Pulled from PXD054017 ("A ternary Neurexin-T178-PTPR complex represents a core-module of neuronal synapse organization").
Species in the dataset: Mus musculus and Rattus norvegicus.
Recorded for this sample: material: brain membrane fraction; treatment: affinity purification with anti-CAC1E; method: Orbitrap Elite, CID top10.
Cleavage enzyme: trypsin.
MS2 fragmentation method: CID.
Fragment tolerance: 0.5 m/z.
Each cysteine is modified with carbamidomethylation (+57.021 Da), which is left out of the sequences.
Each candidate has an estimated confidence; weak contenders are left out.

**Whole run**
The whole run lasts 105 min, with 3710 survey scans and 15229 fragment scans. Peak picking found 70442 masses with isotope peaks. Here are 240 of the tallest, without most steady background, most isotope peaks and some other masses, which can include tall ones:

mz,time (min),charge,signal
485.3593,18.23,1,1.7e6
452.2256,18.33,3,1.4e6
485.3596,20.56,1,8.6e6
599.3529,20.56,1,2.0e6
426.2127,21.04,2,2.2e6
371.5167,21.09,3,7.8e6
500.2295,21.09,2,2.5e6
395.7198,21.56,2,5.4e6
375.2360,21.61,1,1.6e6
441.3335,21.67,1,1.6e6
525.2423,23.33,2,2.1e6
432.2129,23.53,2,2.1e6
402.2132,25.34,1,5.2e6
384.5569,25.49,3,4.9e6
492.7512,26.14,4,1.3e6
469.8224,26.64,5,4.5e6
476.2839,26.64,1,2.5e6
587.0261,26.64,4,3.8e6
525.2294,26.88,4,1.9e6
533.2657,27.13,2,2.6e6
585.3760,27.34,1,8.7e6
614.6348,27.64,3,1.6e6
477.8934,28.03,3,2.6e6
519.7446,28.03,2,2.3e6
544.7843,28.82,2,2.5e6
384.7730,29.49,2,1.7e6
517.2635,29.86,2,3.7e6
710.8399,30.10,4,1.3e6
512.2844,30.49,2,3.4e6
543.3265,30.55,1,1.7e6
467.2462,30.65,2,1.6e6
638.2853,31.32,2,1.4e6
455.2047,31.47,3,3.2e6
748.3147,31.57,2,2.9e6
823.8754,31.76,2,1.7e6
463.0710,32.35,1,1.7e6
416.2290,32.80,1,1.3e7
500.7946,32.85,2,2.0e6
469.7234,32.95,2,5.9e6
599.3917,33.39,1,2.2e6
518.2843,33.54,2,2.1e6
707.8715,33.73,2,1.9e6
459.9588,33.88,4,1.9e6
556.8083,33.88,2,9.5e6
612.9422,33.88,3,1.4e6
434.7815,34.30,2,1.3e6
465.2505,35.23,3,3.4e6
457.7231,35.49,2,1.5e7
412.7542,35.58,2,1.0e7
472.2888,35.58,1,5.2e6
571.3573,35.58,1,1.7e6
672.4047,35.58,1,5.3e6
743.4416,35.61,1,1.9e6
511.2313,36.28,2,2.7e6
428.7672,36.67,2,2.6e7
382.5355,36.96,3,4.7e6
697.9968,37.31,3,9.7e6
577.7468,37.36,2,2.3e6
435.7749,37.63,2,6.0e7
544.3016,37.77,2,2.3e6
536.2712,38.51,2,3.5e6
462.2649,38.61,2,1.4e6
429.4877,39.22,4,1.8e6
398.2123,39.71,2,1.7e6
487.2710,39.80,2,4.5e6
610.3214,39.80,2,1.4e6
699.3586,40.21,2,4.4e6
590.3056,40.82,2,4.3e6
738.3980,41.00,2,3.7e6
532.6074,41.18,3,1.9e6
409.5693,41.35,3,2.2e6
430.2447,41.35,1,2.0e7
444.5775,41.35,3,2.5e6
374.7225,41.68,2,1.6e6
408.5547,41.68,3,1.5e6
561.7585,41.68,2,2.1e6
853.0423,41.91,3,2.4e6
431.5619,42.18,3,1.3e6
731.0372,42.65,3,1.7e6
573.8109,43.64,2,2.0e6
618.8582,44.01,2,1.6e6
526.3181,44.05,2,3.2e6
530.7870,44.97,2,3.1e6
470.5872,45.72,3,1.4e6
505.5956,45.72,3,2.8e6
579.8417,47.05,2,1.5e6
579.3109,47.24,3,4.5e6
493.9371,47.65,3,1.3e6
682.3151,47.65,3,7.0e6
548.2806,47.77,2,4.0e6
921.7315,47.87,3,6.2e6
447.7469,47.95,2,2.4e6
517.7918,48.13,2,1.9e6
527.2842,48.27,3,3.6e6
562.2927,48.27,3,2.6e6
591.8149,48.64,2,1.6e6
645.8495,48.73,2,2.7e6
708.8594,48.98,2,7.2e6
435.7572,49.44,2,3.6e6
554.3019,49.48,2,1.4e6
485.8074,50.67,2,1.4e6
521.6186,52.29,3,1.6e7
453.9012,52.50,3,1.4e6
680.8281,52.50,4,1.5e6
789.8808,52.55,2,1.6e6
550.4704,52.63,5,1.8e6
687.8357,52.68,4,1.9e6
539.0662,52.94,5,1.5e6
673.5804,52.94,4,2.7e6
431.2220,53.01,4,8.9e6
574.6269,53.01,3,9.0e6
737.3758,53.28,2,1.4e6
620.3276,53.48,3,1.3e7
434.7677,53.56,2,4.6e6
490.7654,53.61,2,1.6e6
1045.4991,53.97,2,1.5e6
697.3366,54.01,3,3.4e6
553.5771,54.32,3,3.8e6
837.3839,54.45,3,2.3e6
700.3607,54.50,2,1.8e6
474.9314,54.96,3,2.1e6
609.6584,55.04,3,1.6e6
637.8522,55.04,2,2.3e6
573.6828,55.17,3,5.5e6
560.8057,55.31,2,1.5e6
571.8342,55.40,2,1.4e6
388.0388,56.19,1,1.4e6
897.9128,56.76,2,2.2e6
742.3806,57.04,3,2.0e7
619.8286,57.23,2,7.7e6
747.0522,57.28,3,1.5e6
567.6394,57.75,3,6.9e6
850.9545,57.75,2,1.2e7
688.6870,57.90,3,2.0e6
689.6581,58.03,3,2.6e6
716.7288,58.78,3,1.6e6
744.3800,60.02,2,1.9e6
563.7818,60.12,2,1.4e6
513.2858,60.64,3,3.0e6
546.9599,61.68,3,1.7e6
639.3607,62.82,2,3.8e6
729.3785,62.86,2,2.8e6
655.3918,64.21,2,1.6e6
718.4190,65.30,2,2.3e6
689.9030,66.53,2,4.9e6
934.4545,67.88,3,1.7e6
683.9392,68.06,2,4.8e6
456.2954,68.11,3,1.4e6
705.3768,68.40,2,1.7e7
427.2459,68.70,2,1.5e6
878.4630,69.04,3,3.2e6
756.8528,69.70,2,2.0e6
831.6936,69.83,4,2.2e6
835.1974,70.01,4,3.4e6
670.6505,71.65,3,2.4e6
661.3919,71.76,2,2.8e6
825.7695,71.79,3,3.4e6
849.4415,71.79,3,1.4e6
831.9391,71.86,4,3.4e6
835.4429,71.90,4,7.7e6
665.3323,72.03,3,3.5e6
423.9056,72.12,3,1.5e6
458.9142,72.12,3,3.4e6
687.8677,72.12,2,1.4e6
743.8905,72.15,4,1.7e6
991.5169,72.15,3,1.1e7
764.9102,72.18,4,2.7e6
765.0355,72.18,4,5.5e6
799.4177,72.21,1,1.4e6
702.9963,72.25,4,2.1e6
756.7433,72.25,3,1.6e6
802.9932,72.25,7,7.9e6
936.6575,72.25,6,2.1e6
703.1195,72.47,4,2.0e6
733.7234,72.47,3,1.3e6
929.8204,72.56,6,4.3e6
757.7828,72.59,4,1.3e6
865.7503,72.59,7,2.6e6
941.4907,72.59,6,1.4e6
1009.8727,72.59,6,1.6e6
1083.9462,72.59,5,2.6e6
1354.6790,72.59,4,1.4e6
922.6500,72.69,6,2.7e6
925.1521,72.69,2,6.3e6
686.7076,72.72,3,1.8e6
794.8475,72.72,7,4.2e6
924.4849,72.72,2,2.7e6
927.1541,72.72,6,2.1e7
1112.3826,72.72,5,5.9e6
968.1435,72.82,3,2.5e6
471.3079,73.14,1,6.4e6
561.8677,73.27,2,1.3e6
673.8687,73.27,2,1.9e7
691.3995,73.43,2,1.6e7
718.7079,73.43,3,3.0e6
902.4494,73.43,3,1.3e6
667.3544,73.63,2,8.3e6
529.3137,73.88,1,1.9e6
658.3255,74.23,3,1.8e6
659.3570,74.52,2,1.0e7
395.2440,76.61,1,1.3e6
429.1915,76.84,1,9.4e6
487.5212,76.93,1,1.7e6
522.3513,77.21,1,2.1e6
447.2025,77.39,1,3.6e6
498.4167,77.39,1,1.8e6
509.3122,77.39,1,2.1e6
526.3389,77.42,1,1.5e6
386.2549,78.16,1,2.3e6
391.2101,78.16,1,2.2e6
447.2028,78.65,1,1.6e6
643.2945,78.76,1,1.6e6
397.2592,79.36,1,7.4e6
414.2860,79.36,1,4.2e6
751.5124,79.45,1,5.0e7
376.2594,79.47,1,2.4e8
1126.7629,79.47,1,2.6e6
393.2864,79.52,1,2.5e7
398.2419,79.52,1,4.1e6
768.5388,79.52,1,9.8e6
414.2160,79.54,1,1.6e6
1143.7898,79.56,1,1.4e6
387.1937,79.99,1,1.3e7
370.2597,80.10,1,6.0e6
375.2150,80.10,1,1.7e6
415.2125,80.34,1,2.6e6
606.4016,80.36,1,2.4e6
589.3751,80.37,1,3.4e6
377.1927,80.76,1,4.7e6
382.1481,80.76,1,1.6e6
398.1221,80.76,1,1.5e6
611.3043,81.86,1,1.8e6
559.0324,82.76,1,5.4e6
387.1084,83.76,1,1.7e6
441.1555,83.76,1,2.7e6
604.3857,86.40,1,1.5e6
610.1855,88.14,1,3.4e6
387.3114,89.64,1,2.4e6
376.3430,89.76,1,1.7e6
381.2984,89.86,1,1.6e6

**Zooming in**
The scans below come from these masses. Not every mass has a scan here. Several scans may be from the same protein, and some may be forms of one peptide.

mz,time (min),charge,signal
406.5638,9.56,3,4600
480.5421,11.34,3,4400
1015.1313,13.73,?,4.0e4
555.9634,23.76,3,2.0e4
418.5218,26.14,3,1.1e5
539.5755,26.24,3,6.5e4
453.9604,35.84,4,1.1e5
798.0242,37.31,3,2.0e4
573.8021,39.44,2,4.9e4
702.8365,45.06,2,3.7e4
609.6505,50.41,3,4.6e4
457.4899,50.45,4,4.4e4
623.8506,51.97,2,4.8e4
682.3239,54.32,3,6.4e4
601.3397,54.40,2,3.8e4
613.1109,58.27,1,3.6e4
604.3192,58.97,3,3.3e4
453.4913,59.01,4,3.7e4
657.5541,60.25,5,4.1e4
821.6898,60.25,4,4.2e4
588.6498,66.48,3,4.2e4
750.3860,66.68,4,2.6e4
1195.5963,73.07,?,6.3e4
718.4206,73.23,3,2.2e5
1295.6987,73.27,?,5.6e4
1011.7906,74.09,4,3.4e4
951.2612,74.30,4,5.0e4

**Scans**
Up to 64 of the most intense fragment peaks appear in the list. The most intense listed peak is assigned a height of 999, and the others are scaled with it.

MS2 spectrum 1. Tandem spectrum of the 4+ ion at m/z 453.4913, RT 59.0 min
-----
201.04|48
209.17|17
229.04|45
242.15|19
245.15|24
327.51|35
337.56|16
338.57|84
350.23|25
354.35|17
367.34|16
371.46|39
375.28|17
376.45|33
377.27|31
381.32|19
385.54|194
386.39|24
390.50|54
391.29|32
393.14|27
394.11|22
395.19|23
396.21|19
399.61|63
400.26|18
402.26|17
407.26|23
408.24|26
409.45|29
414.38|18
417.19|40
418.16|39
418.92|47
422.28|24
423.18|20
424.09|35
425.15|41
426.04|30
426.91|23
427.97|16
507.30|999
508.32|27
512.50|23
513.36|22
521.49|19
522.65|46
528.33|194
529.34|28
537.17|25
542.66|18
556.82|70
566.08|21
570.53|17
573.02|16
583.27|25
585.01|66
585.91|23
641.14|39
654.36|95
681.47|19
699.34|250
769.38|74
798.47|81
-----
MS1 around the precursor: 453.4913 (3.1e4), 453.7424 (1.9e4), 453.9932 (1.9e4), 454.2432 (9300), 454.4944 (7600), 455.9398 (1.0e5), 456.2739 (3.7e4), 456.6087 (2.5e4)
Peak annotations: 583.27 y5; 654.36 y6; 769.38 y7; 385.54 y7++; 507.30 y9++; 338.57 y9+++; 556.82 y10++; 528.33 y14+++; 229.04 b2; 699.34 b6; 798.47 b7
Best candidate: DLKLDNVMLDAEGHIK
Conf.: firm
Alternatives: none

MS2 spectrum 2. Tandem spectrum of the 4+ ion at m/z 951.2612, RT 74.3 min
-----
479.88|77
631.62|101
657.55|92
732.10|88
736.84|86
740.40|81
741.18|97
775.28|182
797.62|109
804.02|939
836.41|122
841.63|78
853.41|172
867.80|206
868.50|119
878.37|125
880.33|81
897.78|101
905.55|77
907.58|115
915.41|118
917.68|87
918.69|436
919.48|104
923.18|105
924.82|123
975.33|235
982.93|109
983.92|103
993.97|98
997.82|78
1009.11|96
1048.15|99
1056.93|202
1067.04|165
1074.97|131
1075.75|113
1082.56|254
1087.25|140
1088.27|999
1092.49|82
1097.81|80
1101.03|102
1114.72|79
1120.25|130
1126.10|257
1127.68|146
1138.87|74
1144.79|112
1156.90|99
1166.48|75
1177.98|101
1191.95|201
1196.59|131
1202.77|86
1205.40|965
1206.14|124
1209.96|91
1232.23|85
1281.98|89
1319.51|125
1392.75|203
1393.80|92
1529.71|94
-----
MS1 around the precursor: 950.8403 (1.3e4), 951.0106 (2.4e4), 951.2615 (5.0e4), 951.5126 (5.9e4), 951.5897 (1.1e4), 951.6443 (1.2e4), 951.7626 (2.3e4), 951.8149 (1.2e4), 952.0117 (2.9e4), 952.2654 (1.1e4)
Peak annotations: 732.10 y13++; 868.50 y16++; 1056.93 y19++; 1101.03 y20++; 804.02 y22+++; 880.33 y24+++; 1088.27 y30+++; 1126.10 y31+++; 1392.75 b13; 1205.40 b23-H2O++ or y22++; 1393.80 b13 isotope
Best candidate: AELILPNGQEVDIPISYLTSVSSLIVWHPAN(+0.98)PAEK
Conf.: tentative
Alternatives: AELILPN(+0.98)GQEVDIPISYLTSVSSLIVWHPANPAEK [speculative]; AELILPNGQEVDIPISYLTSVSSLIVWHPANPAEK at M+1 [speculative]

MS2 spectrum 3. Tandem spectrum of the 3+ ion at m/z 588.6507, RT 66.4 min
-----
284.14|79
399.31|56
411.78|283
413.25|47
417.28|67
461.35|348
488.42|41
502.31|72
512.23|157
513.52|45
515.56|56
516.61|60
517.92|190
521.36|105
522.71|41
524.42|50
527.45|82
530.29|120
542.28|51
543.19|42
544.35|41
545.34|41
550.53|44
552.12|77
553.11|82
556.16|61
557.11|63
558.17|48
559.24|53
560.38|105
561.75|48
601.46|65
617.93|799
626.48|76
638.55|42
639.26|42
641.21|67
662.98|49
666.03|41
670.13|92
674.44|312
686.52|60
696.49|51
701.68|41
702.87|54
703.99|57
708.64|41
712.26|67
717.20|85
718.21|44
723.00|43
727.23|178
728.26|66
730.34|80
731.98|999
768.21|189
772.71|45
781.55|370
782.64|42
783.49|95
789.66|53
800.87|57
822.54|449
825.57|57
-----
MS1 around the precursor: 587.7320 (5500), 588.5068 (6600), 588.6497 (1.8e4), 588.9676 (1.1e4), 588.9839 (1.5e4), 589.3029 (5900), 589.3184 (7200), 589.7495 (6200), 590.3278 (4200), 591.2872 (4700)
Peak annotations: 399.31 y3; 527.45 y5; 626.48 y6; 822.54 y8; 411.78 y8++; 461.35 y9++; 517.92 y10++; 617.93 y12++; 674.44 y13++; 731.98 y14++; 781.55 y15++; 521.36 y15+++; 417.28 b4; 530.29 b5; 730.34 b7; 284.14 b3-H2O; 512.23 b5-H2O
Best candidate: DSVDLAELVPVVGAHSR
Conf.: firm
Alternatives: none

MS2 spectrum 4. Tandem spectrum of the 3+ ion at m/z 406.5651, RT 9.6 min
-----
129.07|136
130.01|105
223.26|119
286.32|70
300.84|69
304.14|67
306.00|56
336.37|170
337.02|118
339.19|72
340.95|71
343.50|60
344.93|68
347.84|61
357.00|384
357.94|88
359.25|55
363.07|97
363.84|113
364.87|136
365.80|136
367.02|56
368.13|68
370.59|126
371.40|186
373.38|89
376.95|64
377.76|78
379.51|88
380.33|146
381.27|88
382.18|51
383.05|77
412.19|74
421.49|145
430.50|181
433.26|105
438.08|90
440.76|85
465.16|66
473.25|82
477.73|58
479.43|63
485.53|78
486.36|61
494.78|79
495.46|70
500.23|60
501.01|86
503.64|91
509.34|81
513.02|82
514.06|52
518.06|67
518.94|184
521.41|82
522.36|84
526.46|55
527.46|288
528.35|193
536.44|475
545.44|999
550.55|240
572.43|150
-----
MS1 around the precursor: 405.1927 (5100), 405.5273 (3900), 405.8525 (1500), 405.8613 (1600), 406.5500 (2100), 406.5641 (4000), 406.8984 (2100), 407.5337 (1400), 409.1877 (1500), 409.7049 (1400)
Peak annotations: 485.53 y4; 572.43 y5; 430.50 y8++; 494.78 y9++; 359.25 b3; 536.44 b10++; 357.00 y3 or y7-H2O++; 545.44 y10++ or b5
Best candidate: KTEEGTSKPLK
Conf.: firm
Alternatives: none

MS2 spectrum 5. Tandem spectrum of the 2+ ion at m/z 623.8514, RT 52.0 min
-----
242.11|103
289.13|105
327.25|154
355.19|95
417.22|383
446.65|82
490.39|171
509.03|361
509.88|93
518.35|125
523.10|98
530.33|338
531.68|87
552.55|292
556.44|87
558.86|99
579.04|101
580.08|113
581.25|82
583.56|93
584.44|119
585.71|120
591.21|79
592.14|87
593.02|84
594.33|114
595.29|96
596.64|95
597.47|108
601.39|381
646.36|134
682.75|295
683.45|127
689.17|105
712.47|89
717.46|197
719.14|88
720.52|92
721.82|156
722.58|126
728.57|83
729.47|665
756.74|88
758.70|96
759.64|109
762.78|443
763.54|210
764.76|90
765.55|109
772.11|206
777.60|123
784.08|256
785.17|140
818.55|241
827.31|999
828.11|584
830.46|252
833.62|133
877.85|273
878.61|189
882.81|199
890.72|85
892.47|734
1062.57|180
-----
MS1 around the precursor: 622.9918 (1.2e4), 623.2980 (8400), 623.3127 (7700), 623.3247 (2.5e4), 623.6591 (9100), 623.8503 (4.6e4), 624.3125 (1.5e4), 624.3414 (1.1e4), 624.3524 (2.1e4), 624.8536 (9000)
Peak annotations: 289.13 y2; 417.22 y3; 530.33 y4; 601.39 y5; 729.47 y6; 892.47 y7; 1062.57 y9; 242.11 b3; 355.19 b4; 518.35 b5; 646.36 b6; 717.46 b7; 830.46 b8; 327.25 a4
Best candidate: ALGLYQALQNR
Conf.: firm
Alternatives: none

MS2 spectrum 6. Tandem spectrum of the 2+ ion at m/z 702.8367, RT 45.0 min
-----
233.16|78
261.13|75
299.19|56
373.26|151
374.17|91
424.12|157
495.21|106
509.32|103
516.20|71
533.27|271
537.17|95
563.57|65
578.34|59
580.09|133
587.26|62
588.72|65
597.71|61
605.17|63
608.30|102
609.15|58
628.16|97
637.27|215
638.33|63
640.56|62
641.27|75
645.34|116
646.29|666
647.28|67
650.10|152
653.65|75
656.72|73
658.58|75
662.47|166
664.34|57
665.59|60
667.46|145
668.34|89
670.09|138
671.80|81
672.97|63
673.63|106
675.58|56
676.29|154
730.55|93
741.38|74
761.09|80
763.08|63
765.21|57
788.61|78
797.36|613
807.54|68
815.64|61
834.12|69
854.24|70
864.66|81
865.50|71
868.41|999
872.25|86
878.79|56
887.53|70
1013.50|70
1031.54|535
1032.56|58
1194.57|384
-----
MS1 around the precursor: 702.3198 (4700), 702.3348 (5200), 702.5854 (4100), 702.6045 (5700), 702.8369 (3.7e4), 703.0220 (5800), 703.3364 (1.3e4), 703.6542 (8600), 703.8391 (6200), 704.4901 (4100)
Peak annotations: 373.26 y3; 533.27 y4; 797.36 y6; 868.41 y7; 1031.54 y8; 1194.57 y9; 646.29 y10++; 374.17 b3; 537.17 b4; 608.30 b5; 1013.50 y8-H2O; 637.27 y10-H2O++; 509.32 a4
Best candidate: LPYYATYCPTR
Conf.: firm
Alternatives: none

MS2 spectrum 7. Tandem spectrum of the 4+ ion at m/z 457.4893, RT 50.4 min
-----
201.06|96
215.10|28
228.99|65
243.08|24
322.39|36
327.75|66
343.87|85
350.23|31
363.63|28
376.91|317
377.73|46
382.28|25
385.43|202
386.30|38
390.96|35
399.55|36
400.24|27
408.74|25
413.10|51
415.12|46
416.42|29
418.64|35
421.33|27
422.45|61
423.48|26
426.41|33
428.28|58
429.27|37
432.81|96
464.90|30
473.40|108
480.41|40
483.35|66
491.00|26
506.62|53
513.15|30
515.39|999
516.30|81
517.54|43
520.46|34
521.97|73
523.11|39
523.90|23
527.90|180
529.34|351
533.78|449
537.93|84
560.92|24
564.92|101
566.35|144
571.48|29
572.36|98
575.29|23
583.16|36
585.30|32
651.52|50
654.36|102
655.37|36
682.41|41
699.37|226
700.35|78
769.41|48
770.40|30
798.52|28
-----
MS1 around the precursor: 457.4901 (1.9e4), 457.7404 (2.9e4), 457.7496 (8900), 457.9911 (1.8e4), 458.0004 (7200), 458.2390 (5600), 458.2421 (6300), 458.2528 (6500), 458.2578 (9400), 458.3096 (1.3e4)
Relative to scan 1, this peptide measures about 15.99 Da heavier. Shared peaks include that scan's b2, b6, b7, y6, y7 and y7++. Shifted by that mass, divided by the ion's charge: that scan's y9++ to 515.39, y9+++ to 343.87, y10++ to 564.92, y14+++ to 533.78.
Peak annotations: 654.36 y6; 769.41 y7; 385.43 y7++; 515.39 y9++; 343.87 y9+++; 564.92 y10++; 376.91 y10+++; 533.78 y14+++; 228.99 b2; 585.30 b5; 699.37 b6; 798.52 b7; 473.40 b8++; 566.35 y5-NH3; 432.81 y8-H2O++; 201.06 a2; 655.37 y6 isotope; 700.35 b6 isotope; 770.40 y7 isotope
Best candidate: DLKLDNVM(+15.99)LDAEGHIK
Conf.: firm
Alternatives: none

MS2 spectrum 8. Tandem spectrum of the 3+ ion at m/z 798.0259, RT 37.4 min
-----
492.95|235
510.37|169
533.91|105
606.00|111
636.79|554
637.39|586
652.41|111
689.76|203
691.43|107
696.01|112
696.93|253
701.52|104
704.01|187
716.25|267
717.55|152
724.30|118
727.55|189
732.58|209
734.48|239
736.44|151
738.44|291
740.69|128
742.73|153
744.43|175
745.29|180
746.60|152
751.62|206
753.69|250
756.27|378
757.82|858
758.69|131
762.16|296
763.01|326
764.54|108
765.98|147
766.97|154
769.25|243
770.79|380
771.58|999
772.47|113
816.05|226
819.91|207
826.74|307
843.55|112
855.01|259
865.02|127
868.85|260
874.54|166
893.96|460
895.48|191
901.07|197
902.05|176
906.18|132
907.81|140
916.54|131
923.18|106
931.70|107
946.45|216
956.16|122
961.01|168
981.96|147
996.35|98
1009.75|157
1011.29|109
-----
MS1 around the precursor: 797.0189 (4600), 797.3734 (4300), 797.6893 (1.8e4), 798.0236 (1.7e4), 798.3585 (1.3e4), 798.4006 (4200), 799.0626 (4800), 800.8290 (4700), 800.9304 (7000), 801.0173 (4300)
Peak annotations: none made
Best candidate: no peptide assigned

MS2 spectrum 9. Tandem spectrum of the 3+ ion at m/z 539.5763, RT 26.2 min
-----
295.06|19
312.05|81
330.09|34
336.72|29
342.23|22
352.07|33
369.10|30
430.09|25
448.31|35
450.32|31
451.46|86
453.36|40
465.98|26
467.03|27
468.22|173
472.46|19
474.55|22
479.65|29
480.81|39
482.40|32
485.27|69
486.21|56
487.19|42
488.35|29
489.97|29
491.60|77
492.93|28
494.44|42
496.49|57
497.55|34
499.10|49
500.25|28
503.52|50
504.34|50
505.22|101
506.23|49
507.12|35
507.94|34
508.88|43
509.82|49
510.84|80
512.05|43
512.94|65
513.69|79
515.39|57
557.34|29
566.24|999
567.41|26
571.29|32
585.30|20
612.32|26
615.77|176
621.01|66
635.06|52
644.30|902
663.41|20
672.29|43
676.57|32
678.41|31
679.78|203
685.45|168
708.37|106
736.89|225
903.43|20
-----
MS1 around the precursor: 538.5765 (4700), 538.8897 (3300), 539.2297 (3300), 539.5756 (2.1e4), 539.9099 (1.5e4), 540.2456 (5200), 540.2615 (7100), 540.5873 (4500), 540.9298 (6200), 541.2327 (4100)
Peak annotations: 448.31 y3; 585.30 y4; 672.29 y5; 566.24 y10++; 615.77 y11++; 644.30 y12++; 679.78 y13++; 708.37 y14++; 736.89 y15++; 330.09 b5; 312.05 b5-H2O; 468.22 b7-H2O
Best candidate: GSGGAGVGGDTESHLCR
Conf.: firm
Alternatives: none

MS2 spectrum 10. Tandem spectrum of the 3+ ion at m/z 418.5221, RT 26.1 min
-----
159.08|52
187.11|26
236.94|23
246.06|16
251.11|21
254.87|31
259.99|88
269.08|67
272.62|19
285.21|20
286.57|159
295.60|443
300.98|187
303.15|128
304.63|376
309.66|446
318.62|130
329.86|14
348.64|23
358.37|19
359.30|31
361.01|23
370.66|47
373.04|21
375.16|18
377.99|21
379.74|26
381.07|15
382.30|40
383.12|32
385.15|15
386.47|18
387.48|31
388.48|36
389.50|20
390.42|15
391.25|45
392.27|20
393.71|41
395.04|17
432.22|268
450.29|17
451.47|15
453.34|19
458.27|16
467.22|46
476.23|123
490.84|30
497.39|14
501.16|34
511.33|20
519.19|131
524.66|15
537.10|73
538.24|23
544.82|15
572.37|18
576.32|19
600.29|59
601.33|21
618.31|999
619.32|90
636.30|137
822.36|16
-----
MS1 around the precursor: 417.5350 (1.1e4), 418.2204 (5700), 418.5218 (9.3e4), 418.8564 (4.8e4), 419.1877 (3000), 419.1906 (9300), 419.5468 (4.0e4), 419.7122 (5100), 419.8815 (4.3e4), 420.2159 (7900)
Peak annotations: none made
Best candidate: no peptide assigned

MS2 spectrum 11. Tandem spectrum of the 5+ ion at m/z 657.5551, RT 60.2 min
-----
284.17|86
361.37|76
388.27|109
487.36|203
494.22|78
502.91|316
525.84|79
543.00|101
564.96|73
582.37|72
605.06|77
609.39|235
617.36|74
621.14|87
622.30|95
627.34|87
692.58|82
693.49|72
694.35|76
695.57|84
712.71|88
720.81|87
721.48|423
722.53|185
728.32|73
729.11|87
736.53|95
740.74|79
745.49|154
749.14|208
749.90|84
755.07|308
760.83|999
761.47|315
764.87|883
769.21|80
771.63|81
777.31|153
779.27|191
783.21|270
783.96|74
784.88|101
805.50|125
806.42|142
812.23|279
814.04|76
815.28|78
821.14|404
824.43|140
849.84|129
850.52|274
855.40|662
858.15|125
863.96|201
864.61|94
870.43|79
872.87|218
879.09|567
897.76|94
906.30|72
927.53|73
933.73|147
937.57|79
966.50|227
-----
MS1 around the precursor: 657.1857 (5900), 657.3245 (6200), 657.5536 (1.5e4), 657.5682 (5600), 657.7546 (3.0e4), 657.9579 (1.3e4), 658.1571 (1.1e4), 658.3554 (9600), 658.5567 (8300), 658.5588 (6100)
Peak annotations: 388.27 y3; 487.36 y4; 721.48 y6; 361.37 y6++; 850.52 y7; 502.91 y9++; 617.36 y11++; 821.14 y21+++; 582.37 b5; 695.57 b6; 824.43 b7; 937.57 b8; 525.84 b9++; 897.76 b15++; 760.83 b19+++; 855.40 b22+++; 879.09 b23+++; 722.53 y6 isotope
Best candidate: DIKPQLELIEDEEKLKETQPGEAYVIQK
Conf.: firm
Alternatives: none

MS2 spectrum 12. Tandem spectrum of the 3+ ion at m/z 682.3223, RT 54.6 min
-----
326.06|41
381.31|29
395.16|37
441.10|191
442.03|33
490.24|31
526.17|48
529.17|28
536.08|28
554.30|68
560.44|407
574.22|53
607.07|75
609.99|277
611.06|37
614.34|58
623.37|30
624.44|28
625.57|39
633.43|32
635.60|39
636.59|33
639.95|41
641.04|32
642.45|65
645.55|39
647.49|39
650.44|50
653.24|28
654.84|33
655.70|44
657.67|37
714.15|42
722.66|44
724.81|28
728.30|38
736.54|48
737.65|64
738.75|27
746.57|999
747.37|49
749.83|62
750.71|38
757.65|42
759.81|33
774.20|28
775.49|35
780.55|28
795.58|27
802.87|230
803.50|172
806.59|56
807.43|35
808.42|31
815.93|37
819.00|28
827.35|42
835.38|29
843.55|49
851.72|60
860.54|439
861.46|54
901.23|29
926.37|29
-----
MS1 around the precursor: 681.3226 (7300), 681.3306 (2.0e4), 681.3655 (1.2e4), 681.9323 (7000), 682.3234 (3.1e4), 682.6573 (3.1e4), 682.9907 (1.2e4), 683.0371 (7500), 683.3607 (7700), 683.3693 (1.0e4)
Peak annotations: 381.31 y3; 560.44 y9++; 609.99 y10++; 746.57 y12++; 802.87 y13++; 860.54 y14++; 326.06 b3; 441.10 b4; 554.30 b5; 827.35 b7; 926.37 b8; 442.03 b4 isotope
Best candidate: (-17.03)-QDVDLCLVSSCEFKHPK
Conf.: firm
Alternatives: none

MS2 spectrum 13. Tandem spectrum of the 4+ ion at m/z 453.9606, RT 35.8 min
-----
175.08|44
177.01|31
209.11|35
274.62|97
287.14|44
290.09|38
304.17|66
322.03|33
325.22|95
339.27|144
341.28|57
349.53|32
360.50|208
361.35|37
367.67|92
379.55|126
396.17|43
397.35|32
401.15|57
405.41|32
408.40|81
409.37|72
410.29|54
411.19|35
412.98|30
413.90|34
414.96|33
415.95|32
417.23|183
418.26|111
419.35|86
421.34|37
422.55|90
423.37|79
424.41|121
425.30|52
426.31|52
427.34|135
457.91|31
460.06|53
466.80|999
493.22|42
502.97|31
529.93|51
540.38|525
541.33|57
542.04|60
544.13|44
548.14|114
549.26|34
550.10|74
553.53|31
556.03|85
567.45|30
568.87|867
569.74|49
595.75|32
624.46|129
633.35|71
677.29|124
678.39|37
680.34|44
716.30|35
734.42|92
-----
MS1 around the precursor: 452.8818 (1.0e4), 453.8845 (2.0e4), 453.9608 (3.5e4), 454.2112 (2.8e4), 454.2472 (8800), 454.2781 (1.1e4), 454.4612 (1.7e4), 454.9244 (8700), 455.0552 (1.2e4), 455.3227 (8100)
Peak annotations: 175.08 y1; 290.09 y2; 466.80 y7++; 540.38 y8++; 556.03 y13+++; 304.17 b2; 734.42 b6; 367.67 b6++; 274.62 b4++ or y4++; 339.27 b5++ or y5++; 379.55 y9+++ or b9+++; 422.55 y10+++ or b10+++; 548.14 y4 or b4; 568.87 y9++ or b9++; 624.46 b10-H2O++ or y10-H2O++; 677.29 y5 or b5
Best candidate: FREDEGFVREEEDR
Conf.: firm
Alternatives: none

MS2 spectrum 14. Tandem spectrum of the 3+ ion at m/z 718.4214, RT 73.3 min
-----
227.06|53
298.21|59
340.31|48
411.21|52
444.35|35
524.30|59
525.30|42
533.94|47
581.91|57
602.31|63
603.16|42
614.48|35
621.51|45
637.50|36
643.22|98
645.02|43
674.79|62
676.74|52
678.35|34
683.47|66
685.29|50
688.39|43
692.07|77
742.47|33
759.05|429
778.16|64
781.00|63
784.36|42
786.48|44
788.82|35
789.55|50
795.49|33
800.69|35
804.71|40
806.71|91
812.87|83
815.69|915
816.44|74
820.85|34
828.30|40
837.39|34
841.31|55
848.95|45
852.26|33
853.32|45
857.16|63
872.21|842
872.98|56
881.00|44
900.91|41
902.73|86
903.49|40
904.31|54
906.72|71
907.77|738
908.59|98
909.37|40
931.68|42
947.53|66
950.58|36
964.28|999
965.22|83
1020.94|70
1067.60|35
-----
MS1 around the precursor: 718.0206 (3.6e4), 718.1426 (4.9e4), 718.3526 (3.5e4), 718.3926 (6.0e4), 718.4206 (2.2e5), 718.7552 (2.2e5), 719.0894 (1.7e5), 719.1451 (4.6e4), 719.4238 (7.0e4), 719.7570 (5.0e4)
Peak annotations: 444.35 y4; 621.51 y11++; 759.05 y13++; 815.69 y14++; 872.21 y15++; 907.77 y16++; 964.28 y17++; 643.22 y17+++; 227.06 b2; 340.31 b3; 411.21 b4; 524.30 b5; 637.50 b6; 806.71 y14-H2O++
Best candidate: ILLAILDCVHVTTIFPISK
Conf.: firm
Alternatives: none

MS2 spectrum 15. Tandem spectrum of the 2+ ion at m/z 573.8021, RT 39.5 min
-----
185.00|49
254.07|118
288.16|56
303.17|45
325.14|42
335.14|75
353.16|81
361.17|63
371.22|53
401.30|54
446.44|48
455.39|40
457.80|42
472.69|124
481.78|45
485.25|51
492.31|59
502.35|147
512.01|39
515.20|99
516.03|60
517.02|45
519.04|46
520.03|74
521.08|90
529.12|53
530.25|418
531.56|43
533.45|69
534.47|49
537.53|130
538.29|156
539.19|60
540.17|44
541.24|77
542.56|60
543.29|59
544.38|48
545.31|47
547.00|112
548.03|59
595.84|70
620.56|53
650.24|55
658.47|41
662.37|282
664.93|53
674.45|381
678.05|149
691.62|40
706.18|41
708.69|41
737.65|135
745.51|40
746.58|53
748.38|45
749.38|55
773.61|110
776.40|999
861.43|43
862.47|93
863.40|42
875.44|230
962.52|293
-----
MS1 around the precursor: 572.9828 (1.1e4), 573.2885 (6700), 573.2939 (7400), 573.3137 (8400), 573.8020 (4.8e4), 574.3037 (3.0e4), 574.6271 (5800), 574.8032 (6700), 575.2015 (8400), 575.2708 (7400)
Peak annotations: 288.16 y2; 401.30 y3; 502.35 y4; 662.37 y5; 776.40 y6; 875.44 y7; 962.52 y8; 481.78 y8++; 530.25 y9++; 185.00 b2; 371.22 b4; 485.25 b5; 254.07 b3-H2O; 353.16 b4-H2O
Best candidate: SPSVNCTLLR
Conf.: firm
Alternatives: none

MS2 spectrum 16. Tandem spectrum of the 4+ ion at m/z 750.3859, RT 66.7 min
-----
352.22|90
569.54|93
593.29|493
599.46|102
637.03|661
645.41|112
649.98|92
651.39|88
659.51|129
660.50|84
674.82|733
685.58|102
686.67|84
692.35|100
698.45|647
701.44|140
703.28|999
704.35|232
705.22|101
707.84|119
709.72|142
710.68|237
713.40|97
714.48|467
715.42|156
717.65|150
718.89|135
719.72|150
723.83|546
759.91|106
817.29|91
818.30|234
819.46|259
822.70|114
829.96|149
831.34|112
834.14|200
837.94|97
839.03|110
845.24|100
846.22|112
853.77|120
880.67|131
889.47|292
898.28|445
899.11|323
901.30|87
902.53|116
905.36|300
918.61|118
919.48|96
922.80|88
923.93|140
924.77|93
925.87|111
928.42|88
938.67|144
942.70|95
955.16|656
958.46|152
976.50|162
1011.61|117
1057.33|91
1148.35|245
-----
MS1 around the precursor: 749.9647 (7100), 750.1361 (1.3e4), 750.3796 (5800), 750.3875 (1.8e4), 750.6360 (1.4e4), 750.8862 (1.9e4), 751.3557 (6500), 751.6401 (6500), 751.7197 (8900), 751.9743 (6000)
Peak annotations: 703.28 y6; 818.30 y7; 905.36 y8; 976.50 y9; 651.39 b6; 714.48 b13++; 819.46 b15++; 898.28 b17++; 955.16 b18++; 637.03 b18+++; 1011.61 b19++; 674.82 b19+++; 698.45 b20+++; 1148.35 b22++; 831.34 b8-H2O; 958.46 y9-H2O or a9; 704.35 y6 isotope
Best candidate: HSPLDTTPHTLVQPISAILASDPSSCPR at M+1
Conf.: good
Alternatives: none

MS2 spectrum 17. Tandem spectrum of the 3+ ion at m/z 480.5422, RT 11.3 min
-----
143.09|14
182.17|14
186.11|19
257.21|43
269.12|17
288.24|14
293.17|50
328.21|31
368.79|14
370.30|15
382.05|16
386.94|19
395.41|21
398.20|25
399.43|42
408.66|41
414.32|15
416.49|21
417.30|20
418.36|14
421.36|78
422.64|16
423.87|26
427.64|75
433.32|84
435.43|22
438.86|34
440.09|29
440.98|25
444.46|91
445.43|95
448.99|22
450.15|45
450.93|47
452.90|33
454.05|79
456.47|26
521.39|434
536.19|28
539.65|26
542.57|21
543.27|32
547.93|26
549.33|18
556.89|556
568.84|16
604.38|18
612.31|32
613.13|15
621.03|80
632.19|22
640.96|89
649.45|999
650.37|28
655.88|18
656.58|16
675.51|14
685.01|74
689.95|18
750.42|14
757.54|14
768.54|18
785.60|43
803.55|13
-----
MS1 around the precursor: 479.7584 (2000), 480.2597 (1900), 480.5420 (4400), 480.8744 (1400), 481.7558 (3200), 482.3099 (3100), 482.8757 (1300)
Peak annotations: 444.46 y7++; 521.39 y9++; 556.89 y10++; 621.03 y11++; 649.45 y12++; 433.32 y12+++; 685.01 y13++; 399.43 b5
Best candidate: AAGQAPGHEDCNGR
Conf.: firm
Alternatives: none

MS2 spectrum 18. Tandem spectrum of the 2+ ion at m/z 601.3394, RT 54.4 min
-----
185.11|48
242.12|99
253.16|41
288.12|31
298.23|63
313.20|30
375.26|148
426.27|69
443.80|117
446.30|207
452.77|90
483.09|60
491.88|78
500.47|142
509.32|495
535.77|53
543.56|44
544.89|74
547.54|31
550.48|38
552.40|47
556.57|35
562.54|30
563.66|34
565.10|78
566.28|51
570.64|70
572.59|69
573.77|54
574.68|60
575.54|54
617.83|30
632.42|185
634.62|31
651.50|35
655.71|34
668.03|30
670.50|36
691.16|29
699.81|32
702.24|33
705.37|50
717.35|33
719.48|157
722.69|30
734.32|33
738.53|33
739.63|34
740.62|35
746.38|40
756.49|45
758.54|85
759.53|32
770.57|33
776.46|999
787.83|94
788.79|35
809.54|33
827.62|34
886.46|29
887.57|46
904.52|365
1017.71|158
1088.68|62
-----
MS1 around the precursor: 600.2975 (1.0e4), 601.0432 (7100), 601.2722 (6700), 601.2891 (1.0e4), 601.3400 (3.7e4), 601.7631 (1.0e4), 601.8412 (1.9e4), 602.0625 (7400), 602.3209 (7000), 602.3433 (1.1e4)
Peak annotations: 375.26 y3; 446.30 y4; 632.42 y5; 719.48 y6; 776.46 y7; 904.52 y8; 452.77 y8++; 1017.71 y9; 509.32 y9++; 1088.68 y10; 544.89 y10++; 185.11 b2; 298.23 b3; 426.27 b4; 756.49 b7; 827.62 b8; 887.57 y8-NH3; 443.80 y8-H2O++; 500.47 y9-H2O++; 552.40 b6-H2O; 738.53 b7-H2O; 809.54 b8-H2O
Best candidate: IALQGSWASLR
Conf.: firm
Alternatives: none

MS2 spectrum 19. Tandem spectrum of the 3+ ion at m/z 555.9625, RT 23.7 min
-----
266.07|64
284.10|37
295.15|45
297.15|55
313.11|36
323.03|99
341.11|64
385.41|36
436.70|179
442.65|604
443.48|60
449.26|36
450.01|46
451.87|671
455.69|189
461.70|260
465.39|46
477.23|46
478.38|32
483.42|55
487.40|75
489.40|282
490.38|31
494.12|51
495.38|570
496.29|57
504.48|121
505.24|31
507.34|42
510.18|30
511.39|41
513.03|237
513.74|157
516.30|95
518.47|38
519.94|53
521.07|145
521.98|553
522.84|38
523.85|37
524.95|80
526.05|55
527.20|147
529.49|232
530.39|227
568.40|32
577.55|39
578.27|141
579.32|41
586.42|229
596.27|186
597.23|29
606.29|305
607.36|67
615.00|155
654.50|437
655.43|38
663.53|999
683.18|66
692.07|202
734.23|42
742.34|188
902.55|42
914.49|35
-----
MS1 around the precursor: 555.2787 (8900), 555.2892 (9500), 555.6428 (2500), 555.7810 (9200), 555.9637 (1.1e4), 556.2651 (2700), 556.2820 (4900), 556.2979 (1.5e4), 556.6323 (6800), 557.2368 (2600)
Peak annotations: 606.29 y6; 902.55 y9; 451.87 y9++; 487.40 y10++; 586.42 y12++; 615.00 y13++; 663.53 y14++; 442.65 y14+++; 692.07 y15++; 461.70 y15+++; 742.34 y16++; 284.10 b3; 341.11 b4; 596.27 b7; 654.50 y14-H2O++; 266.07 b3-H2O; 323.03 b4-H2O; 477.23 b6-H2O; 578.27 b7-H2O; 521.98 b12-H2O++; 495.38 b6 or y16+++; 597.23 b7 isotope; 607.36 y6 isotope
Best candidate: (-17.03)-QATGPGTPAPAKPGPHAK
Conf.: firm
Alternatives: none

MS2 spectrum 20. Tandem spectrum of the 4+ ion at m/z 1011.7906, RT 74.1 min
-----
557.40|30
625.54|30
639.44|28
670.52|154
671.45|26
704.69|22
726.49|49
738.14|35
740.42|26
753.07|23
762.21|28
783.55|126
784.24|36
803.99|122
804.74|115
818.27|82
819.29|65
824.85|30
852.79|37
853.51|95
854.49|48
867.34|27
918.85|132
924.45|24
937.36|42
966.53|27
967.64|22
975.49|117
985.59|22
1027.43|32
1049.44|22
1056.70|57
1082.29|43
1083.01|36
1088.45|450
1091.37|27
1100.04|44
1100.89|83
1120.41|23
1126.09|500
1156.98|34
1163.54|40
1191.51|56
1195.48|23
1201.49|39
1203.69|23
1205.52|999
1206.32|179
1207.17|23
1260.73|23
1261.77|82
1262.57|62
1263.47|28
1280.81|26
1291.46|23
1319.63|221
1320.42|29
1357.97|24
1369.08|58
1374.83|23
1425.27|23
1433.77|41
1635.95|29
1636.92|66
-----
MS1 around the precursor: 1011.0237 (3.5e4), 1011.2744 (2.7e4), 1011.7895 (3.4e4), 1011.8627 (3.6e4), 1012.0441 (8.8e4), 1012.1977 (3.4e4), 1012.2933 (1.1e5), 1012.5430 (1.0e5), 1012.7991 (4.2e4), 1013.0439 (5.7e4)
Peak annotations: 726.49 y7; 1374.83 y12; 918.85 y17++; 975.49 y18++; 1056.70 y19++; 1205.52 y22++; 803.99 y22+++; 1319.63 y24++; 1369.08 y25++; 1126.09 y31+++; 557.40 b5; 670.52 b6; 783.55 b7; 1635.95 b15; 818.27 b15++; 1261.77 y11 or y23++; 671.45 b6 isotope
Best candidate: DKAELILPNGQEVDIPISYLTSVSSLIVWHPANPAEK
Conf.: good
Alternatives: none

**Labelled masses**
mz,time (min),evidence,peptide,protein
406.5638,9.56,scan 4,KTEEGTSKPLK,Itpr1
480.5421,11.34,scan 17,AAGQAPGHEDCNGR,Cacna1i
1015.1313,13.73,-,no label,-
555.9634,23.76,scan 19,(-17.03)-QATGPGTPAPAKPGPHAK,Cacna1i
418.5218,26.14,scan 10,no label,-
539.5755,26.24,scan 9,GSGGAGVGGDTESHLCR,Cacna1i
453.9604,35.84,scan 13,FREDEGFVREEEDR,Kcna4
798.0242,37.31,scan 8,no label,-
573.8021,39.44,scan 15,SPSVNCTLLR,Cacna1i
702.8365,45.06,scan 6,LPYYATYCPTR,Cacna1i
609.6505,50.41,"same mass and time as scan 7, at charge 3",DLKLDNVM(+15.99)LDAEGHIK,Prkcg
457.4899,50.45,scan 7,DLKLDNVM(+15.99)LDAEGHIK,Prkcg
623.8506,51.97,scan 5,ALGLYQALQNR,Cacna1i
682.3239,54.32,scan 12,(-17.03)-QDVDLCLVSSCEFKHPK,Map1b
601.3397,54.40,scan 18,IALQGSWASLR,Cacna1i
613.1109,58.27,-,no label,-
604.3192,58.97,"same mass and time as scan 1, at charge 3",DLKLDNVMLDAEGHIK,Prkcg
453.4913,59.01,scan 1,DLKLDNVMLDAEGHIK,Prkcg
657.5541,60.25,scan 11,DIKPQLELIEDEEKLKETQPGEAYVIQK,Map1b
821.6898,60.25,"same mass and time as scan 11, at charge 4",DIKPQLELIEDEEKLKETQPGEAYVIQK,Map1b
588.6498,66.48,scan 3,DSVDLAELVPVVGAHSR,Cacna1i
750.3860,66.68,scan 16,HSPLDTTPHTLVQPISAILASDPSSCPR at M+1,Cacna1i
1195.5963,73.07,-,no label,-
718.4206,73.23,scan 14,ILLAILDCVHVTTIFPISK,Itpr1
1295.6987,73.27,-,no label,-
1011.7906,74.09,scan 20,DKAELILPNGQEVDIPISYLTSVSSLIVWHPANPAEK,Map1b
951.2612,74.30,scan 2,AELILPNGQEVDIPISYLTSVSSLIVWHPAN(+0.98)PAEK (only a guess),"Map1b, if the peptide is right"

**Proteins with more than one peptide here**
- Scans 3, 5, 6, 9, 15, 16, 17, 18 and 19: 9 peptides of Voltage-dependent T-type calcium channel subunit alpha (Cacna1i, E9Q7P2, Mus musculus). These scans cover residues 451-461, 463-480, 491-518, 1022-1038, 1043-1056, 1426-1436, 1752-1768 and 1965-1985 of its 2199 residues.
- Scans 4 and 14: 2 peptides of Inositol 1,4,5-trisphosphate-gated calcium channel ITPR1 (Itpr1, P11881, Mus musculus). These scans cover residues 890-908 and 1154-1164 of its 2749 residues.
- Scans 11, 12 and 20: 3 peptides of Microtubule-associated protein 1B (Map1b, P14873, Mus musculus). These scans cover residues 447-483, 850-877 and 2074-2090 of its 2464 residues. Scan 2 may belong here too.